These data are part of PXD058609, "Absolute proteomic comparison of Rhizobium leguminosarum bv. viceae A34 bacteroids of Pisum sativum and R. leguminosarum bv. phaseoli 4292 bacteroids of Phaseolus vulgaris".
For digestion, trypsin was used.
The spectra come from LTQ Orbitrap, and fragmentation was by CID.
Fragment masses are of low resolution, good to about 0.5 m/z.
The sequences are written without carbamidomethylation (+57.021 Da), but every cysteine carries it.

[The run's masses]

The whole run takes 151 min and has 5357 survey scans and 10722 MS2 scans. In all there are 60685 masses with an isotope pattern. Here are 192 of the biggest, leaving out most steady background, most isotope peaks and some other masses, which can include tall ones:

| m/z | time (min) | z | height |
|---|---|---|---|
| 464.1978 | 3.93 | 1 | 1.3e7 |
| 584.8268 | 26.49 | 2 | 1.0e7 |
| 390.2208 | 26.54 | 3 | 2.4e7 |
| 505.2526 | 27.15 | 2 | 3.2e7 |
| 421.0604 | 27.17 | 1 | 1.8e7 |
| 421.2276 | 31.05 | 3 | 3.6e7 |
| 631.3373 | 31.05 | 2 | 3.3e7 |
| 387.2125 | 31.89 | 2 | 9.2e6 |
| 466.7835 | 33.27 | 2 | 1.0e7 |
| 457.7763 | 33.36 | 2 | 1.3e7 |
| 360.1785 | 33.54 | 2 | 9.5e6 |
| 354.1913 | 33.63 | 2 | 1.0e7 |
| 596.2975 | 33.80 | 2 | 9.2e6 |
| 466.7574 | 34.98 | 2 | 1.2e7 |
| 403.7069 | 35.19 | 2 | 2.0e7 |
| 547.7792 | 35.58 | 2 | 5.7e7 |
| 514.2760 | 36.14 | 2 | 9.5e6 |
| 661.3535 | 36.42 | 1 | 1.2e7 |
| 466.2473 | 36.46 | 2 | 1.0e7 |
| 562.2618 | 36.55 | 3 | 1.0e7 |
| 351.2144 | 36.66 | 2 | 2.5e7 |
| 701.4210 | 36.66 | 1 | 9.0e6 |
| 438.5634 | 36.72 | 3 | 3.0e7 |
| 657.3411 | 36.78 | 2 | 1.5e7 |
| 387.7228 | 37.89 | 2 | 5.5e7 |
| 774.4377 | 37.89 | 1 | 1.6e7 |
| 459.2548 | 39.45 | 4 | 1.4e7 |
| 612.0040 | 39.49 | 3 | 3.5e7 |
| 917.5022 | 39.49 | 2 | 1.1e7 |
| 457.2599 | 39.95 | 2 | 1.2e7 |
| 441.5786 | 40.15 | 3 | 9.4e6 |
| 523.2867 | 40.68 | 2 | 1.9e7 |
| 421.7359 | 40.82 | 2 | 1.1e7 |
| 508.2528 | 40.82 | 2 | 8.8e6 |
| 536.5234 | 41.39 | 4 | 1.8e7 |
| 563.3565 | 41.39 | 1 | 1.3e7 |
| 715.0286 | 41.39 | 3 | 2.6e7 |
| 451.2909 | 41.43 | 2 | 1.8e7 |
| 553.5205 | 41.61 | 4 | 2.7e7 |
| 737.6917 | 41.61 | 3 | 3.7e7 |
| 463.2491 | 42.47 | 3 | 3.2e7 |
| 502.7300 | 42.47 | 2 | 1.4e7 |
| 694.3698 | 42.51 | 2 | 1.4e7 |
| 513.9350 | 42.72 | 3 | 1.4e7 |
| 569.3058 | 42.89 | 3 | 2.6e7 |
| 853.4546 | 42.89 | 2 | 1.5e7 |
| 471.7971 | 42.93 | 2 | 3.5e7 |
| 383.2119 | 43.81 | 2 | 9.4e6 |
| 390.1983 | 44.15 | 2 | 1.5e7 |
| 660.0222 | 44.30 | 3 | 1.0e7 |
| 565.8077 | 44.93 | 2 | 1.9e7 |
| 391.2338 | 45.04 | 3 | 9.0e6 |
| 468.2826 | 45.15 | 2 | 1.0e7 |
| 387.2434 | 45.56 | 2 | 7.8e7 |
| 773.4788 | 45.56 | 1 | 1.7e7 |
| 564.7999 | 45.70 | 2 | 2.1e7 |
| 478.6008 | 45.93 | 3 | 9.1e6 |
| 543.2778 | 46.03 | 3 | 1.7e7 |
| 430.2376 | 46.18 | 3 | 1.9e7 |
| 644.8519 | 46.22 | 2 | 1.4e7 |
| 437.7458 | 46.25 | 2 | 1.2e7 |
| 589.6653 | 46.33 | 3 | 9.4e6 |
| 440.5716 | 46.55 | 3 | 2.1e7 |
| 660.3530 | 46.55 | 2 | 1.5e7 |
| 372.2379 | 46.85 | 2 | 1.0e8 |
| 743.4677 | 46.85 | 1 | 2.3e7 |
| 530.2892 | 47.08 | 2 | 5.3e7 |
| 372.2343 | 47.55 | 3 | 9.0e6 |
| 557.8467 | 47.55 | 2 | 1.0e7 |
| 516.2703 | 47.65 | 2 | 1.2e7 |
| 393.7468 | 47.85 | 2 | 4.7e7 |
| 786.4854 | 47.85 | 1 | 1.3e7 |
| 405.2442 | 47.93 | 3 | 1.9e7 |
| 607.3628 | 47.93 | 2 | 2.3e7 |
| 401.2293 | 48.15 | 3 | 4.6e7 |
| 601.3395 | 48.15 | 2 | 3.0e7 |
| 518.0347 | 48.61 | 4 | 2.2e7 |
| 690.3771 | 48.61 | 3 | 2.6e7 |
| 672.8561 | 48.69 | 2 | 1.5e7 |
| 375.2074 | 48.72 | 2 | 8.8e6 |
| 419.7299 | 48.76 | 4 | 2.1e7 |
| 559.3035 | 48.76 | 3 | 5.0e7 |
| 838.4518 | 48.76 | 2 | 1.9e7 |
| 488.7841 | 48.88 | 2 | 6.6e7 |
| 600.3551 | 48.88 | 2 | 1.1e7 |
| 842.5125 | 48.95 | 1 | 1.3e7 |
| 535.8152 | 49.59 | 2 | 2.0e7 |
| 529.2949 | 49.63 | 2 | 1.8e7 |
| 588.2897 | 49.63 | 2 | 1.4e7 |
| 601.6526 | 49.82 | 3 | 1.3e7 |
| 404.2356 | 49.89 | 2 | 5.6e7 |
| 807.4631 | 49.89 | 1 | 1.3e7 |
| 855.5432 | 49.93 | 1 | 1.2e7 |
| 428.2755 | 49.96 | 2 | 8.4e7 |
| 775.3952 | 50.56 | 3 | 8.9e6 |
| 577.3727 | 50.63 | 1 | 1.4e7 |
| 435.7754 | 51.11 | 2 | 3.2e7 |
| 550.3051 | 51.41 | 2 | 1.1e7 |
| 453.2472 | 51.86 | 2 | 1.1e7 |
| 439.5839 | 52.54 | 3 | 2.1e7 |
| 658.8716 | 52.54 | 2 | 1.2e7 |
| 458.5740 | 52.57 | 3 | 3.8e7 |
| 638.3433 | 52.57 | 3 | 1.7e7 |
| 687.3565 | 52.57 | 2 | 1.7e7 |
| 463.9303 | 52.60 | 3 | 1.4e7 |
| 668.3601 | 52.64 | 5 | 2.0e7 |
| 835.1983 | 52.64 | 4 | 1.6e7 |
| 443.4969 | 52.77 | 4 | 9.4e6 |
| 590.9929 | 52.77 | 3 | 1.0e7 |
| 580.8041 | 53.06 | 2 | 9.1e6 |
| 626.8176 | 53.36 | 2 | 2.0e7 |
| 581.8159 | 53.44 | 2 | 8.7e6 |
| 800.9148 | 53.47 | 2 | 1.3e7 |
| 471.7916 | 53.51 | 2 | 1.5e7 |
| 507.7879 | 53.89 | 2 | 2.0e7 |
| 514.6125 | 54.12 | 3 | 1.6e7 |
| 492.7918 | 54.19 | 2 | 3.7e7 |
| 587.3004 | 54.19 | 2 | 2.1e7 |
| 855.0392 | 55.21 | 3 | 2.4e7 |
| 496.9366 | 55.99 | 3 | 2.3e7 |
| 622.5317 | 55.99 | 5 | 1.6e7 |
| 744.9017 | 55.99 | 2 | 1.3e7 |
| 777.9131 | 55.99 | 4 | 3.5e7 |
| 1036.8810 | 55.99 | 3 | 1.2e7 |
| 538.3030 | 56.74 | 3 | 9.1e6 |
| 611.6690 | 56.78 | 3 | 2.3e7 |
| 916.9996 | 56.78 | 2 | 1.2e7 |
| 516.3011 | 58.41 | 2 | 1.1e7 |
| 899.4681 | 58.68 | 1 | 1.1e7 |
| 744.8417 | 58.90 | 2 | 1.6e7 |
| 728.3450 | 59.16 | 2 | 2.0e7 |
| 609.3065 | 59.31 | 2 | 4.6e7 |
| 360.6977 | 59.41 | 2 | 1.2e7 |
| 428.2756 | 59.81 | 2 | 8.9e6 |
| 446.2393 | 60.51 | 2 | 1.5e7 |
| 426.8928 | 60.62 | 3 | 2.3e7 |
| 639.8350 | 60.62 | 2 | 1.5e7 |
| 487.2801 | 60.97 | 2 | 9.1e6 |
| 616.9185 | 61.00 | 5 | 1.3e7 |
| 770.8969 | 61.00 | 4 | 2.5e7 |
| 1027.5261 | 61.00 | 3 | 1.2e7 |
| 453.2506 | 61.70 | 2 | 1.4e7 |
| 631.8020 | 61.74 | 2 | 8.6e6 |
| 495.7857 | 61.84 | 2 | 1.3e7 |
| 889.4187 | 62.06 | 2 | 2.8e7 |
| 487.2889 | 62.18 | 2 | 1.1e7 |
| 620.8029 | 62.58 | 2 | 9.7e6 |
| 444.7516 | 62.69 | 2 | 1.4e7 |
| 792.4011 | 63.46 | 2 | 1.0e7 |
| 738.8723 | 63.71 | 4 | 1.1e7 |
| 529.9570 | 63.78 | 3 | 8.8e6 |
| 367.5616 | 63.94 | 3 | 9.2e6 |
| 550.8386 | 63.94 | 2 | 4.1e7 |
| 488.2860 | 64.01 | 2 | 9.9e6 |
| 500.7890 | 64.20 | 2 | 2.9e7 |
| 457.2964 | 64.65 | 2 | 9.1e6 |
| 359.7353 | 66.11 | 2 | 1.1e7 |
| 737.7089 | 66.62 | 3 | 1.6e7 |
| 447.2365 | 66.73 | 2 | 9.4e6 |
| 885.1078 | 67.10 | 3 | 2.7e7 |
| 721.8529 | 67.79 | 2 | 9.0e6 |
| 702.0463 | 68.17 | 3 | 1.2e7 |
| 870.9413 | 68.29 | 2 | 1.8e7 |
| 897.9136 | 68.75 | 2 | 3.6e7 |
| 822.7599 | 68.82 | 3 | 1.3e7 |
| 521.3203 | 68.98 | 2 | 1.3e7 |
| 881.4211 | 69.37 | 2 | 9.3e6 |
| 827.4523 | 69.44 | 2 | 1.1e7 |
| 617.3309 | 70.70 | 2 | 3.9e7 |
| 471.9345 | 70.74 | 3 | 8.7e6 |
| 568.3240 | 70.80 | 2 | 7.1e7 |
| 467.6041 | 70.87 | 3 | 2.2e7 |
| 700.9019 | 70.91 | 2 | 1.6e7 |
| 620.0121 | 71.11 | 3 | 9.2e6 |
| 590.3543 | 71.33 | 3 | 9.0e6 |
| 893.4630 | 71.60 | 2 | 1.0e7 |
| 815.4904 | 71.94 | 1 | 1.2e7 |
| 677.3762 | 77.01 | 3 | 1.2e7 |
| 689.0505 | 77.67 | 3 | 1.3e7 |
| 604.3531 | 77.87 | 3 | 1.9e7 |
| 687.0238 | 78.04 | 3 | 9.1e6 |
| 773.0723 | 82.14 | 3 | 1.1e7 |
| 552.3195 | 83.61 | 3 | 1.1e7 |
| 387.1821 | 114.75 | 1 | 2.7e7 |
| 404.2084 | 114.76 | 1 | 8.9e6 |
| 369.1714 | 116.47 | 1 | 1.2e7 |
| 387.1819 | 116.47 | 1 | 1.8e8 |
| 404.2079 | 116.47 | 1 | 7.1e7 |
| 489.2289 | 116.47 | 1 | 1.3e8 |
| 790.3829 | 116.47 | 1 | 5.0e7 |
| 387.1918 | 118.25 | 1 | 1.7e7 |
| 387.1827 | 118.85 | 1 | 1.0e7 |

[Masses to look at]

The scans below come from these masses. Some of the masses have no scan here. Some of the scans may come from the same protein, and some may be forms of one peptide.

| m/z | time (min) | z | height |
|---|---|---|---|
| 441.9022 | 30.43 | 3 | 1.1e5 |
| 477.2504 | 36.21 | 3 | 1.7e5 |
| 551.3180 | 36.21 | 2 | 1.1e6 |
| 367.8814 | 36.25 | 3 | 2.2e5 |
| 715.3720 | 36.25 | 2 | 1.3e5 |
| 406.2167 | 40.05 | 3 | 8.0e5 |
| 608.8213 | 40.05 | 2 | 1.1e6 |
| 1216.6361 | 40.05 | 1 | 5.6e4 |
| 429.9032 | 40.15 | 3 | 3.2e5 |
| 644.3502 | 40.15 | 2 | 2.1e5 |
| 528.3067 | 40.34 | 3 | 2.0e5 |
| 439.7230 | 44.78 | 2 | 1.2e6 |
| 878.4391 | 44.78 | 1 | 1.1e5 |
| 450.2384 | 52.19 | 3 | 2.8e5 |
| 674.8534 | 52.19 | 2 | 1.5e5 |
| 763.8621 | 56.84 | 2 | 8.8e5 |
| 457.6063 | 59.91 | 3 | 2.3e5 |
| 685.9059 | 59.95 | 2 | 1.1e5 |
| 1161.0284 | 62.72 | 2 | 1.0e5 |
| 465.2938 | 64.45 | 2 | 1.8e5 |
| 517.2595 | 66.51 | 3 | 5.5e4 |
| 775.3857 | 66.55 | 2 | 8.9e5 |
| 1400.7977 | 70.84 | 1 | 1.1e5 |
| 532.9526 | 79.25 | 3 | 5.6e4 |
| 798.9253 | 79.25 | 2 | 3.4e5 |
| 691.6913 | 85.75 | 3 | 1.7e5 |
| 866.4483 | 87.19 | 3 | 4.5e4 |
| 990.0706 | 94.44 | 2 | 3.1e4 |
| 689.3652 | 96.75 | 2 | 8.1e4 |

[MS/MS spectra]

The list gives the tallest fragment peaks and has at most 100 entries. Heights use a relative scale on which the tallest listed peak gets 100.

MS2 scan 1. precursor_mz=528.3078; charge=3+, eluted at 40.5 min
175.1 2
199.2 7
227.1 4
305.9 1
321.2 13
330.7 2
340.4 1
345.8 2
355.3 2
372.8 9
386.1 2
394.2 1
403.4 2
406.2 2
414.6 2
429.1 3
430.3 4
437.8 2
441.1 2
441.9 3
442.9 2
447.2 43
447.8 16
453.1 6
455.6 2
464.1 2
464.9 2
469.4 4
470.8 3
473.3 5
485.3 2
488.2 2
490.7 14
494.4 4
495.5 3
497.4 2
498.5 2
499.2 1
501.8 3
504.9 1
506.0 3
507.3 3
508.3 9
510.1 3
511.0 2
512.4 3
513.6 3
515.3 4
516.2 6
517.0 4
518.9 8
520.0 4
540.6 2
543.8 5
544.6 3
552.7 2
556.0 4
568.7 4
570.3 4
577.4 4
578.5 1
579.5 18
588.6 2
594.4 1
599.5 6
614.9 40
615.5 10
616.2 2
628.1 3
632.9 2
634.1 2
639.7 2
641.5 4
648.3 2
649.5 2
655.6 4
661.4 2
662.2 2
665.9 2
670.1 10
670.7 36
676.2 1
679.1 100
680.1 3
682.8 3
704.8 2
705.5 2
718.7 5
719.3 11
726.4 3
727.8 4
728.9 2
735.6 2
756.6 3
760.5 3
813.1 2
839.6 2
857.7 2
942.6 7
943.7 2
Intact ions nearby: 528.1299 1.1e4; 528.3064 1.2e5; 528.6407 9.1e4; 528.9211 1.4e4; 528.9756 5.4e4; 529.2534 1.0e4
Candidates, best first:
1. RLGAAVSATDVRPAAK	likely
Protein: proton-translocating NAD(P)(+) transhydrogenase (A4A59_06605, A0A154IRV2), if the peptide is right
Peak assignments: y6 2+ = 321.2 | y4 = 386.1 | b5 = 469.4 | y10 2+ = 508.3 | y6 = 641.5 | b15 2+ = 719.3 | b8 = 726.4 | y7 = 756.6 | b10 = 942.6 | b10 13C = 943.7

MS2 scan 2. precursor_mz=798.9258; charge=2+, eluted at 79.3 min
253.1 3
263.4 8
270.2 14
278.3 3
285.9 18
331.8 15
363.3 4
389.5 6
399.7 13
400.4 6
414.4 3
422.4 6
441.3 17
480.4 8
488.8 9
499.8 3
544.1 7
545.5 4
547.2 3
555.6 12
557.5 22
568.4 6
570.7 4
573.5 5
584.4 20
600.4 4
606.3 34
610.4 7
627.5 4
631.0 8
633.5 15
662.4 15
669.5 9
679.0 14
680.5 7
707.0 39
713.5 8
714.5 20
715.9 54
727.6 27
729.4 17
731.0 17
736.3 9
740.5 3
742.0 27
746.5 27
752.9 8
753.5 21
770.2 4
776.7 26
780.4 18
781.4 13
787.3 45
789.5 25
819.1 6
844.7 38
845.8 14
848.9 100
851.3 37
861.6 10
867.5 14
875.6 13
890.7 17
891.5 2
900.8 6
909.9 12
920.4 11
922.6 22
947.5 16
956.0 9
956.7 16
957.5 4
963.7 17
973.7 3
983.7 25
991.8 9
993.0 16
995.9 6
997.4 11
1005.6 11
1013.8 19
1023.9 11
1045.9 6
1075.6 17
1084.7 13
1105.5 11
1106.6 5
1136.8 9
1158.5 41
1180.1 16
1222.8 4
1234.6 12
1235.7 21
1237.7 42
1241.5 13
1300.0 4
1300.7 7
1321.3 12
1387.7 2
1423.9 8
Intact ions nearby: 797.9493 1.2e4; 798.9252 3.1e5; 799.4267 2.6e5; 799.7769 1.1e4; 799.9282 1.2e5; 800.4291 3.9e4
Candidates, best first:
1. ALISQALFFNESTR	confident
Protein: Response regulator (HFO42_13445, A0AAJ1A7Q1)
Peak assignments: a3 = 270.2 | y3 = 363.3 | b6 = 584.4 | y5 = 606.3 | b7-NH3 = 680.5 | y12 2+ = 707.0 | y6 = 753.5 | b8 = 844.7 | b8 13C = 845.8 | b9-H2O = 973.7 | b9 = 991.8 | y8 = 1013.8 | y9 = 1084.7

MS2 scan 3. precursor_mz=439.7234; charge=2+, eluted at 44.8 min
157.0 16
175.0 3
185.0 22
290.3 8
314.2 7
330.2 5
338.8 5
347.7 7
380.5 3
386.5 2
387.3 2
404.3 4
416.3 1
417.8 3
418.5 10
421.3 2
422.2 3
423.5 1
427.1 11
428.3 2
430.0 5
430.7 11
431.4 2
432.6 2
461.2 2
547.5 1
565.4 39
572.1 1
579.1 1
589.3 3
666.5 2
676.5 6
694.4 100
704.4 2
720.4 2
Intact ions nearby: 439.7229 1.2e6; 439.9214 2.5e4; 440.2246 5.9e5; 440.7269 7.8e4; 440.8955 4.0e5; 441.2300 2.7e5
Candidates, best first:
1. ALEFQDR	confident
Protein: a variant or close relative of 4-hydroxy-tetrahydrodipicolinate synthase (dapA, A0AAJ1AAK9)
Peak assignments: a2 or y1-H2O = 157.0 | y1 = 175.0 | b2 = 185.0 | y2 = 290.3 | b3 = 314.2 | y5 2+ = 347.7 | y6 2+ = 404.3 | y3 = 418.5 | p-H2O 2+ = 430.7 | b4 = 461.2 | y4 = 565.4 | b5 = 589.3 | y5 = 694.4

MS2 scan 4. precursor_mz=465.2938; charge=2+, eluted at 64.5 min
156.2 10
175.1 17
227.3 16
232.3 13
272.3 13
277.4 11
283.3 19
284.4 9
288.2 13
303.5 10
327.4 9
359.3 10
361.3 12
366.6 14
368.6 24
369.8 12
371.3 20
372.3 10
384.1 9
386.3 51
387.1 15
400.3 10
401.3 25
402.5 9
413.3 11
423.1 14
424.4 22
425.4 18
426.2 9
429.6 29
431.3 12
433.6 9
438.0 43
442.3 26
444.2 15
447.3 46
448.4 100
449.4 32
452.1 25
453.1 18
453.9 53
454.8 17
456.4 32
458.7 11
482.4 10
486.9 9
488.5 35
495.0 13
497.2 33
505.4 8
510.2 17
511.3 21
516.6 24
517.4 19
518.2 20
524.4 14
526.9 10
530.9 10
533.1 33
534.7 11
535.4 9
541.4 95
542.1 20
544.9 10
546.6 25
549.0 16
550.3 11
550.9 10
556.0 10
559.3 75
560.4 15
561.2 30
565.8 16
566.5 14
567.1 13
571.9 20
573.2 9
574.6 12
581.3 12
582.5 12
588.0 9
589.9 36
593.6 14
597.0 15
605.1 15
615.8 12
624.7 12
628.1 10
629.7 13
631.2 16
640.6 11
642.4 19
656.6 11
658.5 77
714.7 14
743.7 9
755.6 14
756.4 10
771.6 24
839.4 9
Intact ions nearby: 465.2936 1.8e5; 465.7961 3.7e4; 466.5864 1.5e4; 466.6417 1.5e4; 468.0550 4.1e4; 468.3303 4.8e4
Candidates, best first:
1. SAIVASLIR	confident
Protein: HAD family hydrolase (ELI03_15110, A0A4Q8Y0U9)
Peak assignments: y1 = 175.1 | b3 = 272.3 | y2 = 288.2 | b4 = 371.3 | y7 2+ = 386.3 | y3 = 401.3 | y3 13C = 402.5 | b5 = 442.3 | p-H2O 2+ = 456.4 | y4 = 488.5 | b6-H2O = 511.3 | y5 = 559.3 | y5 13C = 560.4 | b7 = 642.4 | y6 = 658.5 | b8 = 755.6 | y7 = 771.6

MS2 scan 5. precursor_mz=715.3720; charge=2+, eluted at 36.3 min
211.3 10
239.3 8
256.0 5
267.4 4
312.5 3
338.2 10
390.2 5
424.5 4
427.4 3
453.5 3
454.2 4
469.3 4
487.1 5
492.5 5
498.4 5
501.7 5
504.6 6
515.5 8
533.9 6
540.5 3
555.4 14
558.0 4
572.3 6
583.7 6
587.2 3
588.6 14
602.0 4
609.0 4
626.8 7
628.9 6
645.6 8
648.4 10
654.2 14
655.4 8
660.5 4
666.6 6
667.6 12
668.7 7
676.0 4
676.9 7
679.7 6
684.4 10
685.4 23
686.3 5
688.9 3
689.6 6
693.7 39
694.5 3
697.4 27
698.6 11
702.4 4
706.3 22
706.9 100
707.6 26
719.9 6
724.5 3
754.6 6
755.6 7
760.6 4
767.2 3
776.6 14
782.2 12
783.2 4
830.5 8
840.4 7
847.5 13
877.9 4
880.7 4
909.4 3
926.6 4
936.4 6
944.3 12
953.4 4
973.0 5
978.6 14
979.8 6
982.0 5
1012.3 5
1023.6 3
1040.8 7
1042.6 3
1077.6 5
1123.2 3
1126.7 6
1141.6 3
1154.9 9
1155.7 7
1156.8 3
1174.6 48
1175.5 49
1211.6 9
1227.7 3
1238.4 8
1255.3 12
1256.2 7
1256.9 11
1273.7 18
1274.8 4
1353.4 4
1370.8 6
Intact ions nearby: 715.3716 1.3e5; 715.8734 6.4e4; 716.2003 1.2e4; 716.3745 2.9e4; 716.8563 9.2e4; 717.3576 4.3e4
Candidates, best first:
1. RVPVMAGAGSNNTR	confident
Protein: 4-hydroxy-tetrahydrodipicolinate synthase (dapA, A0AAJ1AAK9)
Peak assignments: b2-NH3 = 239.3 | y3 = 390.2 | a5 = 555.4 | y6 = 648.4 | b6 = 654.2 | y7-NH3 = 702.4 | p-H2O 2+ = 706.3 | y8 = 776.6 | y9-NH3 = 830.5 | y9 = 847.5 | b10 = 926.6 | y10 = 978.6 | y10 13C = 979.8 | b11-NH3 = 1023.6 | y11 = 1077.6 | y12 = 1174.6 | y13 = 1273.7 | y13 13C = 1274.8

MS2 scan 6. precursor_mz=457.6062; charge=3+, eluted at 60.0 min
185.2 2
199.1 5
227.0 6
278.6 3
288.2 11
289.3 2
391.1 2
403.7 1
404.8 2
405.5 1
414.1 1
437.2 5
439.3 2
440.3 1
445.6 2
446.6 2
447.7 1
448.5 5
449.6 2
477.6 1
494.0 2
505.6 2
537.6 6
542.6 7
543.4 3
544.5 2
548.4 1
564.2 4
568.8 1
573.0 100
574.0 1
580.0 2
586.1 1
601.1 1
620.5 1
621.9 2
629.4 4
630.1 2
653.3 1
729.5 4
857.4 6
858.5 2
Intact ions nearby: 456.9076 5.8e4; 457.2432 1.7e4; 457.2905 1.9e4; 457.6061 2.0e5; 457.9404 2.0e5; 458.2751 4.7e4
Candidates, best first:
1. LLASLGEGVKDIR	probable
Protein: UDP-N-acetylenolpyruvoylglucosamine reductase (murB, A0A2K9Z5I5)
Peak assignments: a2 = 199.1 | b2 = 227.0 | y2 = 288.2 | y8 2+ = 437.2 | y9 2+ = 494.0 | y11 2+ = 573.0 | y12 2+ = 629.4

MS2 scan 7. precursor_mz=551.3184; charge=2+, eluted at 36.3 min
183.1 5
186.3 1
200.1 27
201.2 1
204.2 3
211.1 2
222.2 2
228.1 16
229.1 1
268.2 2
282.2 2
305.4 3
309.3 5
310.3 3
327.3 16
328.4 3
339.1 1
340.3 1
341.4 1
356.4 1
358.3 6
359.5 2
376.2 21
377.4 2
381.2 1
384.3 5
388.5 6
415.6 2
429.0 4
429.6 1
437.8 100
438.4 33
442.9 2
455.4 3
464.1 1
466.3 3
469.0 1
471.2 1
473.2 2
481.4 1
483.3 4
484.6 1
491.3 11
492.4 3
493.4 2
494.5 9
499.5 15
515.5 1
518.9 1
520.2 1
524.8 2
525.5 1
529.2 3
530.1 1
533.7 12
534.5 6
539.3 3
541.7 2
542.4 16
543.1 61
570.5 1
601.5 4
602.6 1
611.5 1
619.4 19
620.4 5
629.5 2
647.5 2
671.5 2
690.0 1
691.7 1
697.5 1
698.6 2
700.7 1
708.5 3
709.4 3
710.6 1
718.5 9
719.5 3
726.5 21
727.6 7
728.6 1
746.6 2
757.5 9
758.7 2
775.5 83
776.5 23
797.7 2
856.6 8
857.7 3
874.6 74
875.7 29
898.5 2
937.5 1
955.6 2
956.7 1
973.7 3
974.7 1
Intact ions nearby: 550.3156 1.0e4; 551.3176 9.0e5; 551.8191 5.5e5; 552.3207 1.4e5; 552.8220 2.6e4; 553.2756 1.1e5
Candidates, best first:
1. NIVGVKDATGK	confident
Protein: 4-hydroxy-tetrahydrodipicolinate synthase (dapA, A0AAJ1AAK9)
Peak assignments: a2 = 200.1 | y2 = 204.2 | b2-NH3 = 211.1 | b2 = 228.1 | y3 = 305.4 | b3-H2O = 309.3 | b3 = 327.3 | y4-H2O = 358.3 | y4-H2O 13C = 359.5 | y4 = 376.2 | y4 13C = 377.4 | b4 = 384.3 | y9 2+ = 437.8 | a5 = 455.4 | b5-NH3 = 466.3 | b5 = 483.3 | y5 = 491.3 | y5 13C = 492.4 | y10 2+ = 494.5 | p-H2O 2+ = 542.4 | y6 = 619.4 | y6 13C = 620.4 | b7-H2O = 708.5 | y7 = 718.5 | y7 13C = 719.5 | b7 = 726.5 | b7 13C = 727.6 | y8-H2O = 757.5 | y8-H2O 13C = 758.7 | y8 = 775.5 | y8 13C = 776.5 | y9-H2O = 856.6 | y9-H2O 13C = 857.7 | y9 = 874.6 | y9 13C = 875.7 | b9 = 898.5 | b10 = 955.6 | b10 13C = 956.7

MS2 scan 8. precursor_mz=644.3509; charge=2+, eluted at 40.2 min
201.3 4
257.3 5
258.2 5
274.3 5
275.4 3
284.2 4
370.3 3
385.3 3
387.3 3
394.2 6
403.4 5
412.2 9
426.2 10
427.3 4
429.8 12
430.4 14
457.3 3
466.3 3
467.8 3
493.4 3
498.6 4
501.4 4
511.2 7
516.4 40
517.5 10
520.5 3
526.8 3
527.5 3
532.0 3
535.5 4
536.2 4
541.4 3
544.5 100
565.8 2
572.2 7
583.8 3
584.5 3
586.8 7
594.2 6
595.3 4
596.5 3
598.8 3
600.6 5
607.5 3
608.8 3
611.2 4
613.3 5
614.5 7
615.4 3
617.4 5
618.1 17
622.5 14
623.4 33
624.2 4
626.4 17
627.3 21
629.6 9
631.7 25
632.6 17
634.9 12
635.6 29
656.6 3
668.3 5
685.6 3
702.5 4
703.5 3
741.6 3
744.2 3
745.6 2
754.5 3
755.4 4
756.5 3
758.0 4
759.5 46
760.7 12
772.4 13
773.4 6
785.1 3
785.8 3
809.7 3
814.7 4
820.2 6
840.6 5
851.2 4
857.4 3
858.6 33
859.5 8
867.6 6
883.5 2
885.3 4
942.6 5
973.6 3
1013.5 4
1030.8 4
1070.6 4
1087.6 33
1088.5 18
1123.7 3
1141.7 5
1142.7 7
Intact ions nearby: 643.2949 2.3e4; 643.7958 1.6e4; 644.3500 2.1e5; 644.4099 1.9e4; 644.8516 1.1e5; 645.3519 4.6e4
Candidates, best first:
1. TVGGDVGADLKQK	confident
Protein: ABC transporter substrate-binding protein (A4U53_09310, A0A179B987)
Peak assignments: b2 = 201.3 | y3-H2O = 385.3 | y3 = 403.4 | b5-H2O = 412.2 | y8 2+ = 429.8 | b6-H2O = 511.2 | y4 = 516.4 | y4 13C = 517.5 | y11 2+ = 544.5 | p-H2O 2+ = 635.6 | y6 = 702.5 | y7 = 759.5 | y7 13C = 760.7 | b9 = 772.4 | b9 13C = 773.4 | y8-H2O = 840.6 | y8 = 858.6 | y8 13C = 859.5 | y9 = 973.6 | y11-NH3 = 1070.6 | y11 = 1087.6 | y11 13C = 1088.5 | b12-H2O = 1123.7 | b12 = 1141.7

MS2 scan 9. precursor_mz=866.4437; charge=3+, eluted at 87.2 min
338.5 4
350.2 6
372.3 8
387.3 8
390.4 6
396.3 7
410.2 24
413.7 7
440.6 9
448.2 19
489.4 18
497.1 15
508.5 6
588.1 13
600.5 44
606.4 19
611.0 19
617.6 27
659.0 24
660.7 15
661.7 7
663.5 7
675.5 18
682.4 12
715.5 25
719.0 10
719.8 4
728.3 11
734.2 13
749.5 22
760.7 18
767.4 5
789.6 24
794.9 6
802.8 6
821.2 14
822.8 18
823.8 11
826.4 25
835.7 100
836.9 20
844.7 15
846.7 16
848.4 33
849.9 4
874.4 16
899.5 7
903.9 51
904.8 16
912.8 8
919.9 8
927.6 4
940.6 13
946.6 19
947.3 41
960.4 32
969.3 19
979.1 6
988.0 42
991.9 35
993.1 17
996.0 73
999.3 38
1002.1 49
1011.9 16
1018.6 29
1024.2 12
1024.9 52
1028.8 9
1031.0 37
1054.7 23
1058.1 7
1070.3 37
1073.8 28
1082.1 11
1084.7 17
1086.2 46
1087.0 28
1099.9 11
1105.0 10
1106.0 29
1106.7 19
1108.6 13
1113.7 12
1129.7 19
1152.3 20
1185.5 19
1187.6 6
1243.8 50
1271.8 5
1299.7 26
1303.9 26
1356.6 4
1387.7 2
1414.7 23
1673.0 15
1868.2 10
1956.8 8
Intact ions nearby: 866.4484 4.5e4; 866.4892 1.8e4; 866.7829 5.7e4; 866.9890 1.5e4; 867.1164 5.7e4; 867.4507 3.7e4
Candidates, best first: no peptide assigned

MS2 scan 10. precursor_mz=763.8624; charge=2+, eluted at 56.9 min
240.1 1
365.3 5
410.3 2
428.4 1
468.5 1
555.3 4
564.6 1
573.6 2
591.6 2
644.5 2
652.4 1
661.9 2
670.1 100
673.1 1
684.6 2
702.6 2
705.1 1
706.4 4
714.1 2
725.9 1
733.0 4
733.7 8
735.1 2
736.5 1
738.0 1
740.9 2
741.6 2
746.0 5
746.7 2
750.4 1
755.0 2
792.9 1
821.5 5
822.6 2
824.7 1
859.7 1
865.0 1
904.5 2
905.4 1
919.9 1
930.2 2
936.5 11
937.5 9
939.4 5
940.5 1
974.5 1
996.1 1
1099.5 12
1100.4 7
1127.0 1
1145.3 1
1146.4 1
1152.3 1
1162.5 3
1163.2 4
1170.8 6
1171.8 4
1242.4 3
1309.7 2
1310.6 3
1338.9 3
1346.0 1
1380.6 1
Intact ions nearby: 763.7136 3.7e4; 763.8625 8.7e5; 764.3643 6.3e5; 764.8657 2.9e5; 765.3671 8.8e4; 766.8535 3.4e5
Candidates, best first:
1. TSPAAYDDNNIFAK	confident
Protein: HIT family hydrolase (A4A59_03390, A0A154IDW7)
Peak assignments: y3 = 365.3 | b5-H2O = 410.3 | y12 2+ = 670.1 | y8 = 936.5 | y8 13C = 937.5 | y9 = 1099.5 | y9 13C = 1100.4 | b11 = 1162.5 | y10 = 1170.8 | y10 13C = 1171.8 | y12 = 1338.9

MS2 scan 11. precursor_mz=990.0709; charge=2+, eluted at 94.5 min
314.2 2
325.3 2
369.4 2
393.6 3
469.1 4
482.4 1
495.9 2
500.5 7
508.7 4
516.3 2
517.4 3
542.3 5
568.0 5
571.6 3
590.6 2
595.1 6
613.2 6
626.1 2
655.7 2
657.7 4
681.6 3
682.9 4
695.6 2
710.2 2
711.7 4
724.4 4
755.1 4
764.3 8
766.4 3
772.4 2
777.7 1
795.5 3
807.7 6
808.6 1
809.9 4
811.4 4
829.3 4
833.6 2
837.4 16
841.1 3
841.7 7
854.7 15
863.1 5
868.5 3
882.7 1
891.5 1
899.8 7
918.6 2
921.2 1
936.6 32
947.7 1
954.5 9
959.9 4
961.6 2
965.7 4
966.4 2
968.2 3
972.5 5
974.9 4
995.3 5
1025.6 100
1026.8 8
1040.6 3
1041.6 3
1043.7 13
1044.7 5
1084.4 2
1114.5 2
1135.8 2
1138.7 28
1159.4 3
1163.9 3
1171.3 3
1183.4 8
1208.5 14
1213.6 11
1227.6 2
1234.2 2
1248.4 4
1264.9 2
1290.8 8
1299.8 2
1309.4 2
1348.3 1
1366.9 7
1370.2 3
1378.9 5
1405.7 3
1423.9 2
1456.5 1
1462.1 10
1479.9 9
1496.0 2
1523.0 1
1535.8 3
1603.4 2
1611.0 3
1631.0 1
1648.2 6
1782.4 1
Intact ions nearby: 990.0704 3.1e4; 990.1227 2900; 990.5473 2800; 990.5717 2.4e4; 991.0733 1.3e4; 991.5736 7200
Candidates, best first:
1. VTAPMIDILPVGDAAAIIAK	confident
Protein: Mannitol dehydrogenase family protein (ELH90_22655, A0A7M3DZU8)
Peak assignments: y3-NH3 = 314.2 | b6 = 613.2 | b8 = 841.7 | y17 2+ = 854.7 | b9-H2O = 936.6 | b9 = 954.5 | y11 = 1025.6 | y11 13C = 1026.8 | y12 = 1138.7 | y14 = 1366.9 | y15 = 1479.9 | b16 = 1535.8 | y16 = 1611.0

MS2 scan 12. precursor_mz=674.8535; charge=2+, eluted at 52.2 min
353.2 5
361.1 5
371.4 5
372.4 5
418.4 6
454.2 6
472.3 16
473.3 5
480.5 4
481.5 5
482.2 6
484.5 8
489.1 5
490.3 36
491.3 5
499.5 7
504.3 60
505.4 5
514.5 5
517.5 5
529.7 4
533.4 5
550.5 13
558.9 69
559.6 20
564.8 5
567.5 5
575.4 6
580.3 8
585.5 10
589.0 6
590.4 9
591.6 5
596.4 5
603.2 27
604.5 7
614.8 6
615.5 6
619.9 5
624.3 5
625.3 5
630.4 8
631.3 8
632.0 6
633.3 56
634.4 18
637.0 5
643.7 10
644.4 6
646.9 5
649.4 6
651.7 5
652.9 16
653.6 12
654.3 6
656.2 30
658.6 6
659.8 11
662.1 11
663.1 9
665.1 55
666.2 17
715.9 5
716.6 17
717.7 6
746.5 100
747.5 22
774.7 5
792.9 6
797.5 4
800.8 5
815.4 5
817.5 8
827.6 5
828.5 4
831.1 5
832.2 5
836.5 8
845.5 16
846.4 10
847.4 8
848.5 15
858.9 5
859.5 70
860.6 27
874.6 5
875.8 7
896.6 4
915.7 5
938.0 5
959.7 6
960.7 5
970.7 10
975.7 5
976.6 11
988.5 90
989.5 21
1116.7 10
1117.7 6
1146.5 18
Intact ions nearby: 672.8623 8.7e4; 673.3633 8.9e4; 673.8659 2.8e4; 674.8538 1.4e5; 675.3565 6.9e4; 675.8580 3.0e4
Candidates, best first:
1. TMKEIIEPTMR	confident
Protein: Phosphoribosylamine--glycine ligase (purD, A0A2Z4YM68)
Peak assignments: b3 = 361.1 | b4-H2O = 472.3 | b4 = 490.3 | b4 13C = 491.3 | y4 = 504.3 | y4 13C = 505.4 | y9 2+ = 558.9 | a5 = 575.4 | b5 = 603.2 | y5 = 633.3 | y5 13C = 634.4 | y6 = 746.5 | y6 13C = 747.5 | a7 = 817.5 | b7 = 845.5 | b7 13C = 846.4 | y7 = 859.5 | y7 13C = 860.6 | y8 = 988.5 | y8 13C = 989.5 | y9 = 1116.7 | y9 13C = 1117.7

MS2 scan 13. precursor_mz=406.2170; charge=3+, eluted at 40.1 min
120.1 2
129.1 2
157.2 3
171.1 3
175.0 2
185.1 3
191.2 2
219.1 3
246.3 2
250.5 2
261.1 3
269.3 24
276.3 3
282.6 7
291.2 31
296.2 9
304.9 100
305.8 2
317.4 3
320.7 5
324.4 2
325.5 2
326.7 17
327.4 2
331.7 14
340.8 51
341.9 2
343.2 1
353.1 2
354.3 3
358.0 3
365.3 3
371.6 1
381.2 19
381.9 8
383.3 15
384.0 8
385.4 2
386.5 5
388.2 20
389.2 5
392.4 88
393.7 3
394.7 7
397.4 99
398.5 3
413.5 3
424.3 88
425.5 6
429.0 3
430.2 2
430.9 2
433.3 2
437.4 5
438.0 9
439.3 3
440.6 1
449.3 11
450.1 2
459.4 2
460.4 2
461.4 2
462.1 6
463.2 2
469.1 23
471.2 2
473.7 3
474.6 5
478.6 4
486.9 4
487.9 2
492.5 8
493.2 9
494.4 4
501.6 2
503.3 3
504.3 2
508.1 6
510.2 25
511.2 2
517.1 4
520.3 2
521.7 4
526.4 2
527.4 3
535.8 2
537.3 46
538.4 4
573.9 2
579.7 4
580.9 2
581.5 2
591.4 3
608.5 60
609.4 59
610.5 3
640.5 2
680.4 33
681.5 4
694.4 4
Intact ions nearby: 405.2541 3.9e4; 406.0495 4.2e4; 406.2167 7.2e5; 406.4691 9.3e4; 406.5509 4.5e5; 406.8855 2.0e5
Candidates, best first:
1. THAEAVALYNK	confident
Protein: Response regulator (HFO42_13445, A0AAJ1A7Q1)
Peak assignments: y4 2+ = 269.3 | y5 2+ = 304.9 | b7-H2O 2+ = 331.7 | b7 2+ = 340.8 | b8-H2O 2+ = 388.2 | b8 2+ = 397.4 | y3 = 424.3 | y3 13C = 425.5 | b4 = 439.3 | b5 = 510.2 | b5 13C = 511.2 | y4 = 537.3 | y4 13C = 538.4 | y5 = 608.5 | b7 = 680.4 | b7 13C = 681.5

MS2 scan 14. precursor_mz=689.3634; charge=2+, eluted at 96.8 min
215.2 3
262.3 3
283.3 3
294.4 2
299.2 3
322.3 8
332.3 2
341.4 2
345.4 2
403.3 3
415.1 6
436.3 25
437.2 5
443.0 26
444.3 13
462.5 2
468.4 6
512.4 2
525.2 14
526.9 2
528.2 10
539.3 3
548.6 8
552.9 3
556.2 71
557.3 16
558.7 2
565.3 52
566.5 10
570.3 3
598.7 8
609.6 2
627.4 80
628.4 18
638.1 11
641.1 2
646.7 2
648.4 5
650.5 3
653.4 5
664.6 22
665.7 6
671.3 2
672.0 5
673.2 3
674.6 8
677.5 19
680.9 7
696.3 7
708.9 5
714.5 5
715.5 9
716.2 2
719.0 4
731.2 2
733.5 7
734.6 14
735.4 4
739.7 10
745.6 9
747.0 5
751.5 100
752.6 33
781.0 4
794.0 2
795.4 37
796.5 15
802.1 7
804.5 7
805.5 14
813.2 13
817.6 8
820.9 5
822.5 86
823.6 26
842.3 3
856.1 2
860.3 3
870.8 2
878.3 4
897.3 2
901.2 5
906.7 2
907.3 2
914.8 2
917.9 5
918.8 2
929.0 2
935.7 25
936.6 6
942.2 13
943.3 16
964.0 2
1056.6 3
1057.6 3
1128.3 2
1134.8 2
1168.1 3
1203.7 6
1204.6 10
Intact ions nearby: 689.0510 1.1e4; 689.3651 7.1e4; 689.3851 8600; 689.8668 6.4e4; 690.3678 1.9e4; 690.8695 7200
Candidates, best first:
1. [Gln->pyro-Glu]-QAFLLASVENFR	confident
Protein: Response regulator (HFO42_13445, A0AAJ1A7Q1)
Peak assignments: y2 = 322.3 | y3 = 436.3 | y3 13C = 437.2 | b4 = 443.0 | y9 2+ = 525.2 | a5 = 528.2 | b5-NH3 = 539.3 | b5 = 556.2 | b5 13C = 557.3 | y4 = 565.3 | y4 13C = 566.5 | b6 = 627.4 | b6 13C = 628.4 | y5 = 664.6 | y5 13C = 665.7 | b7 = 714.5 | y6-H2O = 733.5 | y6 = 751.5 | y6 13C = 752.6 | b8-H2O = 795.4 | y7-H2O = 804.5 | y7-NH3 = 805.5 | y7 = 822.5 | y7 13C = 823.6 | y8 = 935.7 | y8 13C = 936.6 | b10 = 1056.6 | b11 = 1203.7

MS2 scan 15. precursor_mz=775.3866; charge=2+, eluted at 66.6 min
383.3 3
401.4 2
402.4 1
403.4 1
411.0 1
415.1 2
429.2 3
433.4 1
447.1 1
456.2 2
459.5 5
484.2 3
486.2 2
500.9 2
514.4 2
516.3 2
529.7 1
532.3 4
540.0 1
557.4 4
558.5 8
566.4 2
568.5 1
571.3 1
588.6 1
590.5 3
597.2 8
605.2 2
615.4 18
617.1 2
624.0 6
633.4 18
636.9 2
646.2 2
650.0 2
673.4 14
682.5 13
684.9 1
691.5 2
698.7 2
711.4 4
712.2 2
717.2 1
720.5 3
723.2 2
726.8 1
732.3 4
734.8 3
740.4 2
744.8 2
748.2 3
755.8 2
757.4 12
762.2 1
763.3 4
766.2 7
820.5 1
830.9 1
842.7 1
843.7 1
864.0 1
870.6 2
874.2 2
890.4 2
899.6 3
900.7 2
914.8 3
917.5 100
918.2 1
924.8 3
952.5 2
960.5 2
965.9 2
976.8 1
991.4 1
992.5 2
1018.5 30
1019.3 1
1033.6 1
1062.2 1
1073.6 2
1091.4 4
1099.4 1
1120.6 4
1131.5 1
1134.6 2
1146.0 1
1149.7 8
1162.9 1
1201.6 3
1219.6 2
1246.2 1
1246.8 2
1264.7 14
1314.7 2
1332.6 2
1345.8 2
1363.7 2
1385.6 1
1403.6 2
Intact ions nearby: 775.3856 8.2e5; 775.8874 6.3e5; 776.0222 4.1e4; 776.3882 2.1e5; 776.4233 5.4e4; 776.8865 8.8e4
Candidates, best first:
1. SVVDMTPETMGALAK	confident
Protein: 4-hydroxy-tetrahydrodipicolinate synthase (dapA, A0AAJ1AAK9)
Peak assignments: b4-H2O = 383.3 | b4 = 401.4 | b5-H2O = 514.4 | b5 = 532.3 | y6 = 590.5 | a6 = 605.2 | b6-H2O = 615.4 | b6 = 633.4 | y7-H2O or y13-H2O 2+ = 673.4 | y13 2+ = 682.5 | y9-H2O = 899.6 | y9-H2O 13C = 900.7 | y9 = 917.5 | y10 = 1018.5 | y10 13C = 1019.3 | b10-H2O = 1073.6 | b10 = 1091.4 | a11 = 1120.6 | y11 = 1149.7 | b12-H2O = 1201.6 | b12 = 1219.6 | y12 = 1264.7 | b13 = 1332.6 | y13-H2O = 1345.8 | y13 = 1363.7

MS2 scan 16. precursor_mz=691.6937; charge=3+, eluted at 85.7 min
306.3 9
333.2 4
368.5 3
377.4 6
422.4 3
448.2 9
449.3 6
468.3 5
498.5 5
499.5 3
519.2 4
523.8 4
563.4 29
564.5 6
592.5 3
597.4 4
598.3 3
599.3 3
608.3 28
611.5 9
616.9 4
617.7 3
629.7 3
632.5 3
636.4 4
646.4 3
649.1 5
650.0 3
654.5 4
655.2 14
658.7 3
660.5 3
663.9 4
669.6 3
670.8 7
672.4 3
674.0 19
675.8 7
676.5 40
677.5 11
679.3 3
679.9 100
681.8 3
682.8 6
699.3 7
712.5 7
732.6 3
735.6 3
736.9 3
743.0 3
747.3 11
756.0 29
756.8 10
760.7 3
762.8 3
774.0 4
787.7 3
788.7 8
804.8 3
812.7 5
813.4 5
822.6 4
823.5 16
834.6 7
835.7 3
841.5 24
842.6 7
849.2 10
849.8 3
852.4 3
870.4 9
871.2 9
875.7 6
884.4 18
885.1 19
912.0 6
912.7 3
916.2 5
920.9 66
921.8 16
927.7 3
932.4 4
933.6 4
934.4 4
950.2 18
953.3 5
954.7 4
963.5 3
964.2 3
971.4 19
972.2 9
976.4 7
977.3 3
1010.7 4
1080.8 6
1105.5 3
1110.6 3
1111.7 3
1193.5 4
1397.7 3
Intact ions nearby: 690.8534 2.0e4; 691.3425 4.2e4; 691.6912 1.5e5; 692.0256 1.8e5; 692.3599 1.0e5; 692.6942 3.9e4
Candidates, best first:
1. SPLLSTLEPATESAIDAAMR	confident
Protein: 4-hydroxy-tetrahydrodipicolinate synthase (dapA, A0AAJ1AAK9)
Peak assignments: y2 = 306.3 | y3 = 377.4 | y4 = 448.2 | b5 = 498.5 | y5 = 563.4 | y5 13C = 564.5 | y12-H2O 2+ or y12-NH3 2+ = 608.3 | b12-H2O 2+ = 611.5 | y12 2+ = 616.9 | y6 = 676.5 | y6 13C = 677.5 | b7 = 712.5 | y7 or b15-H2O 2+ = 747.3 | b15 2+ = 756.0 | b8-H2O or y16-NH3 2+ = 823.5 | y8 = 834.6 | y8 13C = 835.7 | b8 = 841.5 | b8 13C = 842.6 | b17 2+ = 849.2 | b18 2+ = 884.4 | b19 2+ = 950.2 | y9 = 963.5 | b11 = 1110.6 | b11 13C = 1111.7 | b14 = 1397.7

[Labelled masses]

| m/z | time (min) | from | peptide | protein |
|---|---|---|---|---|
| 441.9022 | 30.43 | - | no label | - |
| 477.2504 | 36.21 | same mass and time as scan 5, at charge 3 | RVPVMAGAGSNNTR | dapA |
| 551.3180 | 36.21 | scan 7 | NIVGVKDATGK | dapA |
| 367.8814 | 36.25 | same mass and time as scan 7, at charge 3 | NIVGVKDATGK | dapA |
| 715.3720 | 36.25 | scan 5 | RVPVMAGAGSNNTR | dapA |
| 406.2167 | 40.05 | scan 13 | THAEAVALYNK | Response regulator (A0AAJ1A7Q1) |
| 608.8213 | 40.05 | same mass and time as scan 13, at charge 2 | THAEAVALYNK | Response regulator (A0AAJ1A7Q1) |
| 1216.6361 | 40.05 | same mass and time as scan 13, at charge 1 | THAEAVALYNK | Response regulator (A0AAJ1A7Q1) |
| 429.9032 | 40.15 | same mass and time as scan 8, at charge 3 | TVGGDVGADLKQK | ABC transporter substrate-binding protein (A0A179B987) |
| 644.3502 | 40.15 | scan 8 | TVGGDVGADLKQK | ABC transporter substrate-binding protein (A0A179B987) |
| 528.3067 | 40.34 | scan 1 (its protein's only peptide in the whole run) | RLGAAVSATDVRPAAK (uncertain) | proton-translocating NAD(P)(+) transhydrogenase (A0A154IRV2), if the peptide is right (rests on one peptide) |
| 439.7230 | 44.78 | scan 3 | ALEFQDR | a variant or close relative of dapA |
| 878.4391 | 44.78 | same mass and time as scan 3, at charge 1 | ALEFQDR | a variant or close relative of dapA |
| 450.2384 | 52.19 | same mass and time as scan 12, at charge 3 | TMKEIIEPTMR | purD |
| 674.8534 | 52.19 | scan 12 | TMKEIIEPTMR | purD |
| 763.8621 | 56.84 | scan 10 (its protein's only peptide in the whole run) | TSPAAYDDNNIFAK | HIT family hydrolase (A0A154IDW7) (rests on one peptide) |
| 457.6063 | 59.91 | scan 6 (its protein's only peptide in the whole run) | LLASLGEGVKDIR | murB (rests on one peptide) |
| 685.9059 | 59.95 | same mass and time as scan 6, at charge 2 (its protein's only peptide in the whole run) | LLASLGEGVKDIR | murB (rests on one peptide) |
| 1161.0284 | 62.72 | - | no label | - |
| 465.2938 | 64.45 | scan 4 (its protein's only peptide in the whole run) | SAIVASLIR | HAD family hydrolase (A0A4Q8Y0U9) (rests on one peptide) |
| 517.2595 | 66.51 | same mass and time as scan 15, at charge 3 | SVVDMTPETMGALAK | dapA |
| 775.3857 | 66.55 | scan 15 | SVVDMTPETMGALAK | dapA |
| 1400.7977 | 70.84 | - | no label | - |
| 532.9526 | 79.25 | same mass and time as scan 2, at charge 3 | ALISQALFFNESTR | Response regulator (A0AAJ1A7Q1) |
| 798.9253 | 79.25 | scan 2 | ALISQALFFNESTR | Response regulator (A0AAJ1A7Q1) |
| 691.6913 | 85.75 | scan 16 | SPLLSTLEPATESAIDAAMR | dapA |
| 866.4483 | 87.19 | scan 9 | no label | - |
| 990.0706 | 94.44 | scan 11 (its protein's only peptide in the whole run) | VTAPMIDILPVGDAAAIIAK | Mannitol dehydrogenase family protein (A0A7M3DZU8) (rests on one peptide) |
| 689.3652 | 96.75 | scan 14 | [Gln->pyro-Glu]-QAFLLASVENFR | Response regulator (A0AAJ1A7Q1) |

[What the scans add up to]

- Scans 2, 13 and 14: 3 peptides of Response regulator (HFO42_13445, A0AAJ1A7Q1). These scans cover residues 97-108, 172-182 and 248-261 of its 264 residues.
- Scans 3, 5, 7, 15 and 16: 5 peptides of 4-hydroxy-tetrahydrodipicolinate synthase (dapA, A0AAJ1AAK9) or of its close relatives.